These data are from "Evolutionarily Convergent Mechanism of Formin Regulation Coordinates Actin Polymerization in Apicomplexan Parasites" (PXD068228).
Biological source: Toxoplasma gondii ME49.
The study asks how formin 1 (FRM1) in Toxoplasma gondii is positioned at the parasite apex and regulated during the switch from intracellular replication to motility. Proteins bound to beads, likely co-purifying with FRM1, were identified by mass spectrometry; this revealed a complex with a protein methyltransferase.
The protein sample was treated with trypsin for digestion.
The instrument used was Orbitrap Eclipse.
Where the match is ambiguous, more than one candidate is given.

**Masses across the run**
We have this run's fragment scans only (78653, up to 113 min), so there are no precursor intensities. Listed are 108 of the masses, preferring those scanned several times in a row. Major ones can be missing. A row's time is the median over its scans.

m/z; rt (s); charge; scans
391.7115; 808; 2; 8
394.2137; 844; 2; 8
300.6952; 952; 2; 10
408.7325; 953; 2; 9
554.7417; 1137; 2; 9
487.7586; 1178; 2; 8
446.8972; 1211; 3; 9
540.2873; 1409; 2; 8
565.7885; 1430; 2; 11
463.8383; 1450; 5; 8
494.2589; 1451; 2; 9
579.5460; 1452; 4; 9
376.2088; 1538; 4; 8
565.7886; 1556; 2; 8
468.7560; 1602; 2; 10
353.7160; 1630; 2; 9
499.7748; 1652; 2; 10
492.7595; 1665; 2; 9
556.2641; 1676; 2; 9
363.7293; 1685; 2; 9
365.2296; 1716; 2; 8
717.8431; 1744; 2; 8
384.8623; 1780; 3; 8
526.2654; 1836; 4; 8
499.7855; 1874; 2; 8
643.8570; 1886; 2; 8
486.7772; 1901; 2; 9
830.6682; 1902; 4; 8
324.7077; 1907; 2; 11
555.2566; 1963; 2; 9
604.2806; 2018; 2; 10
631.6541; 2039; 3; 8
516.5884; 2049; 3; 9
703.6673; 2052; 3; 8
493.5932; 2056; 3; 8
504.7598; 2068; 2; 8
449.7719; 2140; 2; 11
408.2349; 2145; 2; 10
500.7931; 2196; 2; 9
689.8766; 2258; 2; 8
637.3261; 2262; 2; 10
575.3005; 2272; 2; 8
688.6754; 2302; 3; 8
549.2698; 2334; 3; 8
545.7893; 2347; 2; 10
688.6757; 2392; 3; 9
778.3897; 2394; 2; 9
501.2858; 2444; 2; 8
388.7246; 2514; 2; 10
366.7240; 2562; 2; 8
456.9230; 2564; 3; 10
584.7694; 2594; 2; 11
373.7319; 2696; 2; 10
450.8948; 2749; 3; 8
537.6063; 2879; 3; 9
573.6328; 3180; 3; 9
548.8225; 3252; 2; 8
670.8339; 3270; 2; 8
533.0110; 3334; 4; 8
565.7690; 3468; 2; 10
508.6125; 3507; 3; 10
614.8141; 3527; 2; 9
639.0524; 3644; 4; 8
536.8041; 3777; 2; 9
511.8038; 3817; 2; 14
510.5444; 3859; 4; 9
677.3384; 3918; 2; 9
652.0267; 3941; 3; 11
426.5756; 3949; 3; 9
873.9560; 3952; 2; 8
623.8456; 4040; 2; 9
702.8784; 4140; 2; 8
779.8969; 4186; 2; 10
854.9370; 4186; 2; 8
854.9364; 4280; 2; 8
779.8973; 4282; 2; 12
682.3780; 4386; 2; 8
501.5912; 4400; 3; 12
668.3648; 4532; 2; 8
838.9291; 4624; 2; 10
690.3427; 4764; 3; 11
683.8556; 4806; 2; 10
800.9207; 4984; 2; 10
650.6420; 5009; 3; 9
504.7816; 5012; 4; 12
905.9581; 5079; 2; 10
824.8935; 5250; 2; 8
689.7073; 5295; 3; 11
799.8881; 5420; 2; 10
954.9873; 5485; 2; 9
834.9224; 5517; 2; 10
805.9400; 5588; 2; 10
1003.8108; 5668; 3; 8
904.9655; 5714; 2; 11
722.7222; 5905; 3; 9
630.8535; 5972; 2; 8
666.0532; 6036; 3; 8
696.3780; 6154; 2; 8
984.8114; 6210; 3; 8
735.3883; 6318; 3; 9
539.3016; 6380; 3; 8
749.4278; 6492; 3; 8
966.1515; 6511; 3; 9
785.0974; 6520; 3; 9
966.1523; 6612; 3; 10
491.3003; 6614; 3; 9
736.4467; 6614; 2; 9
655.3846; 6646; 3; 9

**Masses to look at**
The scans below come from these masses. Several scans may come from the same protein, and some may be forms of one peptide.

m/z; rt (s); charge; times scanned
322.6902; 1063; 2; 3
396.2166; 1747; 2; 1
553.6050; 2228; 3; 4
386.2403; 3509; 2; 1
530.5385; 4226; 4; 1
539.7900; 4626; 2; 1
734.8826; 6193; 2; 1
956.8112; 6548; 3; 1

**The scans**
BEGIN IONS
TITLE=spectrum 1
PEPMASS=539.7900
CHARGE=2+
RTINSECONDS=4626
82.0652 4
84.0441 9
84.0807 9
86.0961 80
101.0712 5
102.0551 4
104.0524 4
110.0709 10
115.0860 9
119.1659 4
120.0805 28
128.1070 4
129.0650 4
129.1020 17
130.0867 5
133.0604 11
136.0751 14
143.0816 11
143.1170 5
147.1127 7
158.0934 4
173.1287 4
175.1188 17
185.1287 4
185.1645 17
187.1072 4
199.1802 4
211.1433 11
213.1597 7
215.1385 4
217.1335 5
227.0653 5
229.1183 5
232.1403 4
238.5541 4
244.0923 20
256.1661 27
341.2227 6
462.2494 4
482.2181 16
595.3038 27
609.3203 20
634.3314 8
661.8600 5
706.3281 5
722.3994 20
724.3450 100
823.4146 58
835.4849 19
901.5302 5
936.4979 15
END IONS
Labelled peaks: 724.35 y5 | 86.10 Imm-L/I | 823.41 y6 | 120.08 Imm-F | 595.30 y4 | 256.17 b3 | 175.12 y1 | 185.16 LV-CO internal | 482.22 y3 | 936.50 y7 | 143.08 b2 | 115.09 a2 | 84.04 Imm-E-H2O | 213.16 LV internal | 706.33 y5-H2O | 229.12 VE internal | 158.09 y1-NH3 | 185.13 AL internal | 102.06 Imm-E
Candidates, best first:
  AALVELFC(cam)R - 0.99

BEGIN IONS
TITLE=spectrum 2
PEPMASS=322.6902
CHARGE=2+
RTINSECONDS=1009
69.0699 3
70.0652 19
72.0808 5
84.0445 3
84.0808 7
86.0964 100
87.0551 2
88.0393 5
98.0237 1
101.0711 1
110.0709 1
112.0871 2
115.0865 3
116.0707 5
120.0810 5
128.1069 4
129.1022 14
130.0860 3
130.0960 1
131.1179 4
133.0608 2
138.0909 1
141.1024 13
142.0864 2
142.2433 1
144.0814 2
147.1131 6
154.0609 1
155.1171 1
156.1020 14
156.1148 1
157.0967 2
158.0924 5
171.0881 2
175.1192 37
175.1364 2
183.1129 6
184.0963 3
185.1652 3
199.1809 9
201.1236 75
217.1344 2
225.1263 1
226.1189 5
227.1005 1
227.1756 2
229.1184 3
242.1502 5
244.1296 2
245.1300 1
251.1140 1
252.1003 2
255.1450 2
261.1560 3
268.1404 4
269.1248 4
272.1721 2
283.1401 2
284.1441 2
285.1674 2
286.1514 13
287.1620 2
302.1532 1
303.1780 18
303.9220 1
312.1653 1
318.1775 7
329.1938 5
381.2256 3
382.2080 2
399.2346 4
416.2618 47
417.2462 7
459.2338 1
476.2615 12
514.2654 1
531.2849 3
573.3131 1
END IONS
Labelled peaks: nothing assigned
Candidates, best first: unidentified

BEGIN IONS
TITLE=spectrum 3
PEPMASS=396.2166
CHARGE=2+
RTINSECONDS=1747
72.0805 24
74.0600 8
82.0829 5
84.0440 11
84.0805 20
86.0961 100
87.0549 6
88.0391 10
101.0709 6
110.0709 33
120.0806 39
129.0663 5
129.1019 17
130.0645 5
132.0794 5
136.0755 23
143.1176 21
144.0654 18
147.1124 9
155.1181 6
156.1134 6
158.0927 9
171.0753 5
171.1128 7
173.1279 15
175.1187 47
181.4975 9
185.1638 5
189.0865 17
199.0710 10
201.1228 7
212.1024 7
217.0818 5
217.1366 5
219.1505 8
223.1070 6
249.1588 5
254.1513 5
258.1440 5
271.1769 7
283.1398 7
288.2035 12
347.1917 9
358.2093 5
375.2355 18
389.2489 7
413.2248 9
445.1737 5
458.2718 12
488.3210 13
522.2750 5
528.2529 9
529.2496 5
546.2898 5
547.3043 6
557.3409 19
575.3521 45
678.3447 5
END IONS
Labelled peaks: 86.10 Imm-L/I | 175.12 y1 | 575.35 y5 | 557.34 y5-H2O | 375.24 y3 | 189.09 a2 | 173.13 SL-CO internal | 488.32 y4 | 288.20 y2 | 88.04 a1 | 199.07 b2-H2O | 158.09 y1-NH3 | 74.06 Imm-T | 201.12 SL internal | 271.18 y2-NH3 | 217.08 b2 | 358.21 y3-NH3
Candidates, best first:
  DTSLSLR - 0.99

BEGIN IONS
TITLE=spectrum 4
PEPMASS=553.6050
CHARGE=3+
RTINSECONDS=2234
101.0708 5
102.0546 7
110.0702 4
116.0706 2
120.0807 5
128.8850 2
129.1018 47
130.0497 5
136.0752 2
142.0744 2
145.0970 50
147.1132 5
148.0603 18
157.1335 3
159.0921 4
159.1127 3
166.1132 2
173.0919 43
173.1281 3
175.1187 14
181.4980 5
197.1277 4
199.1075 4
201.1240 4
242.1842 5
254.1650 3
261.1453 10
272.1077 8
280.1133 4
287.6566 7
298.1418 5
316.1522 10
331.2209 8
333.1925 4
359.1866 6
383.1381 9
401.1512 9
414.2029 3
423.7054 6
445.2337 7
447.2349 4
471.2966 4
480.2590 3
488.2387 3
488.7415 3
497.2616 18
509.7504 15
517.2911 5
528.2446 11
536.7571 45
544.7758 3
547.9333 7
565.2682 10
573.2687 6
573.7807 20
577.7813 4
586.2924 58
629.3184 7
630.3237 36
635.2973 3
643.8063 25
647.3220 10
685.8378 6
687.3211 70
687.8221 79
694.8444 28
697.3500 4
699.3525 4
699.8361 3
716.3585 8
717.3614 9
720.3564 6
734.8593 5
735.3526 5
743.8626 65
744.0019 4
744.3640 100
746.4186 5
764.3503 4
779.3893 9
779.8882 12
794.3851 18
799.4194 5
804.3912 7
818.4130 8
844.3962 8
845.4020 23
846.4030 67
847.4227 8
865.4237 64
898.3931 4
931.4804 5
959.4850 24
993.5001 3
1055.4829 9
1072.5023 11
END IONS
Labelled peaks: 744.36 y13++ 13C | 687.82 y12++ 13C | 687.32 y12++ | 846.40 y7 | 743.86 y13++ | 586.29 y10++ | 145.10 a2 | 536.76 y9++ | 173.09 b2 | 643.81 y11++ | 175.12 y1 | 779.89 y14++ 13C | 1072.50 y9 | 528.24 y9-NH3++ | 316.15 LSD internal | 779.39 y14++ | 1055.48 y9-NH3 | 717.36 y6 | 331.22 y2 | 547.93 precursor-NH3+++ | 102.05 Imm-E | 423.71 y7++ | 359.19 y6++ | 517.29 y4 | 298.14 LSD-H2O internal | 735.35 y13-NH3++ | 734.86 y13-H2O++ | 699.35 y6-H2O | 201.12 LS internal | 197.13 VP internal | 577.78 y10-NH3++ | 635.30 y11-NH3++ | 173.13 LS-CO internal | 488.24 b5 | 166.11 y2++
Candidates, best first:
  TALSDVPEEAEGERR - 0.99

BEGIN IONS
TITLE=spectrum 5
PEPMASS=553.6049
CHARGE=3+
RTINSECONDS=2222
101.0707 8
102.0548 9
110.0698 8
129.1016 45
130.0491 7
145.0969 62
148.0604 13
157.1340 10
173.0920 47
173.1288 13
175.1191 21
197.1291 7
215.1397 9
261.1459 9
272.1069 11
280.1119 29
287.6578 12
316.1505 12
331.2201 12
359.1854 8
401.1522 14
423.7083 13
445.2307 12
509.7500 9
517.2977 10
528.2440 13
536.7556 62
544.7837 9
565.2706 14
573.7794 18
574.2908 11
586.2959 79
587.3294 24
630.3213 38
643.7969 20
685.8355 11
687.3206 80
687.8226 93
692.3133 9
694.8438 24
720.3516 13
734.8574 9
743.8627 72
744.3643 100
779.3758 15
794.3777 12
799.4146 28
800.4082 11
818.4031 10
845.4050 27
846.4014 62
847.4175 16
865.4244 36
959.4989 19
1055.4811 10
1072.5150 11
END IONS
The same precursor as scan 4 and at about the same time. Recurring here: scan 4's y7++, y9, y9++, y10++, y11++, y12++, y13++ and y14++.
Labelled peaks: 744.36 y13++ 13C | 687.82 y12++ 13C | 687.32 y12++ | 586.30 y10++ | 743.86 y13++ | 145.10 a2 | 846.40 y7 | 536.76 y9++ | 173.09 b2 | 175.12 y1 | 643.80 y11++ | 779.38 y14++ | 528.24 y9-NH3++ | 423.71 y7++ | 316.15 LSD internal | 331.22 y2 | 1072.52 y9 | 1055.48 y9-NH3 | 102.05 Imm-E | 734.86 y13-H2O++ | 359.19 y6++ | 197.13 VP internal
Candidates, best first:
  TALSDVPEEAEGERR - 0.99

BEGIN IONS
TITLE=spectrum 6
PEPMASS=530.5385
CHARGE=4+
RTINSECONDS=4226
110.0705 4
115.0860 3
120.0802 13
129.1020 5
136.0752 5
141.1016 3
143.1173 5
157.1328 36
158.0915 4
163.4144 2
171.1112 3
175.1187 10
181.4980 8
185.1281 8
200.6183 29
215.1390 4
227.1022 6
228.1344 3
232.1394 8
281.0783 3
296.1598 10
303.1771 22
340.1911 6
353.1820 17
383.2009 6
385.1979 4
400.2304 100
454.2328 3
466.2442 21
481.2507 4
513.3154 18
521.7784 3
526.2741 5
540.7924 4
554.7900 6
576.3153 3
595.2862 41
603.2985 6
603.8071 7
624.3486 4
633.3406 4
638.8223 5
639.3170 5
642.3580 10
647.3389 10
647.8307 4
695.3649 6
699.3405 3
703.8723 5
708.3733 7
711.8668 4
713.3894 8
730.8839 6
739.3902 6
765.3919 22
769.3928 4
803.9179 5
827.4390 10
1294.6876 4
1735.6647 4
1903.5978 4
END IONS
Labelled peaks: 400.23 y4 | 157.13 a2 | 200.62 y4++ | 303.18 y3 | 513.32 y5 | 120.08 Imm-F | 642.36 y6 | 827.44 y8 | 175.12 y1 | 713.39 y7 | 232.14 y2 | 185.13 b2 | 383.20 y4-NH3 | 695.36 b13-NH3++ | 227.10 PE internal | 730.88 b14-NH3++ | 739.39 b14++ | 803.92 b15++ | 143.12 IG-CO internal | 526.27 precursor-NH3++++ | 703.87 b13++ | 158.09 y1-NH3 | 624.35 y6-H2O | 110.07 Imm-H | 171.11 IG internal | 228.13 LN internal
Candidates, best first:
  AIGAFHLKDPELNAELPAGR - 0.90

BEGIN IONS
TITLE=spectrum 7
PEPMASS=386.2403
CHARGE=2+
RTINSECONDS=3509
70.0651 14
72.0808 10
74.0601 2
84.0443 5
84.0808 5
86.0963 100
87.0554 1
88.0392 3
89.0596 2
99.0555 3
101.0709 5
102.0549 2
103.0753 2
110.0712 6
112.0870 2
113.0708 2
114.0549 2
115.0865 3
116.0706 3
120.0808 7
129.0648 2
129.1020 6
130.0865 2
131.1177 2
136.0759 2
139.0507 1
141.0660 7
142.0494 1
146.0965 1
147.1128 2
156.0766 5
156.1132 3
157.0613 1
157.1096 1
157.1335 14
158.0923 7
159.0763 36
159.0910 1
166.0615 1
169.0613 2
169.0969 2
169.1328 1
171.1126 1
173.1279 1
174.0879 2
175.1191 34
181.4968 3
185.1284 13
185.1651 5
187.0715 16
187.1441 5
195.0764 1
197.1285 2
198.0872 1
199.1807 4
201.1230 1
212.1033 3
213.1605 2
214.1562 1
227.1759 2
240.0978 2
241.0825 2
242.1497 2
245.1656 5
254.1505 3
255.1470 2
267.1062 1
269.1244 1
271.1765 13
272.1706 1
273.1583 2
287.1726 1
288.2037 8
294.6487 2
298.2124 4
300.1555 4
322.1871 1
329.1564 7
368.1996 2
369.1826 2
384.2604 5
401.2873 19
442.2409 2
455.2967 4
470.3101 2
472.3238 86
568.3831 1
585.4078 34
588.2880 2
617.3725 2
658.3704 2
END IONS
Labelled peaks: 86.10 Imm-L/I | 472.32 y4 | 159.08 a2 | 175.12 y1 | 585.41 y5 | 401.29 y3 | 187.07 b2 | 157.13 AI-CO internal | 271.18 y2-NH3 | 185.13 AI internal | 288.20 y2 | 158.09 y1-NH3 | 384.26 y3-NH3 | 455.30 y4-NH3 | 300.16 b3 | 298.21 IAL internal | 199.18 LL-CO internal | 88.04 a1 | 112.09 Imm-R-NH3 | 227.18 LL internal | 169.06 b2-H2O | 568.38 y5-NH3 | 157.11 y1-H2O
Candidates, best first:
  DAIALLR - 0.99

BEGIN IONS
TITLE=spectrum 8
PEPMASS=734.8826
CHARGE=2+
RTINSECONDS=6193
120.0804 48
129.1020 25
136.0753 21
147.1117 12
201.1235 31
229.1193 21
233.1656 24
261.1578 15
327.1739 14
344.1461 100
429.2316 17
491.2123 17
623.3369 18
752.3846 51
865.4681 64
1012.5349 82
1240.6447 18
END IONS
Labelled peaks: 344.15 b3 | 1012.53 y8 | 865.47 y7 | 752.38 y6 | 120.08 Imm-F | 201.12 a2 | 129.10 y1-H2O | 233.17 LF-CO internal | 229.12 b2 | 623.34 y5 | 1240.64 y10 | 491.21 DDLF internal | 261.16 LF internal | 147.11 y1
Candidates, best first:
  LDDLFIESFEIK - 0.99

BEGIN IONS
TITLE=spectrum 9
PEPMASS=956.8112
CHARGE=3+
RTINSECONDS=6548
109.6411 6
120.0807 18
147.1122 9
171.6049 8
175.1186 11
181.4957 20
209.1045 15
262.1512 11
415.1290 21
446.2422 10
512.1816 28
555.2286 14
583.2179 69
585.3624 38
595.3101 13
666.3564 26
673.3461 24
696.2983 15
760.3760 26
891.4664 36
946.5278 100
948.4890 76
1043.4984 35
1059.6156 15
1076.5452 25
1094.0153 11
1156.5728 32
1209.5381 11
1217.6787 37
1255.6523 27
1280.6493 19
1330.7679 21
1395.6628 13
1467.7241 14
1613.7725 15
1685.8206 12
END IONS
Labelled peaks: 948.49 y10 | 891.47 y9 | 1043.50 b10 | 1156.57 b11 | 1255.65 b12 | 666.36 y6 | 760.38 b7 | 1076.55 y11 | 673.35 b6 | 1280.65 y13 | 120.08 Imm-F | 209.10 b2 | 1613.77 y16 | 1395.66 y14 | 262.15 y2 | 175.12 y1 | 446.24 y9++
Candidates, best first:
  HAFVAFSPEGLVFADGFQGPGAASFVSR - 0.99

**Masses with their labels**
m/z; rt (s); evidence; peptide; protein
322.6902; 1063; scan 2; unknown; -
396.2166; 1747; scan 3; DTSLSLR; Protein phosphatase 2C domain-containing protein (S8FDW9)
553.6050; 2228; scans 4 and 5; TALSDVPEEAEGERR; Protein phosphatase 2C domain-containing protein (S8FDW9)
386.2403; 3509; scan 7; DAIALLR; Putative pre-rRNA-processing protein PNO1 (A0A7J6K954)
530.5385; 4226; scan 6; AIGAFHLKDPELNAELPAGR; Protein phosphatase 2C domain-containing protein (S8FDW9)
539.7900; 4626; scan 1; AALVELFC(cam)R; Protein phosphatase 2C domain-containing protein (S8FDW9)
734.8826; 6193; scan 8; LDDLFIESFEIK; Putative pre-rRNA-processing protein PNO1 (A0A7J6K954)
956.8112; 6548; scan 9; HAFVAFSPEGLVFADGFQGPGAASFVSR; Protein phosphatase 2C domain-containing protein (S8FDW9)

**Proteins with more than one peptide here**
- Scans 1, 3, 4, 5, 6 and 9: 5 peptides of Protein phosphatase 2C domain-containing protein (TGME49_275840, S8FDW9). These scans cover residues 146-167, 196-223, 531-550 and 639-647 of its 741 residues.
- Scans 7 and 8: 2 peptides of Putative pre-rRNA-processing protein PNO1 (TGRH88_023810, A0A7J6K954). These scans cover residues 191-209 of its 295 residues.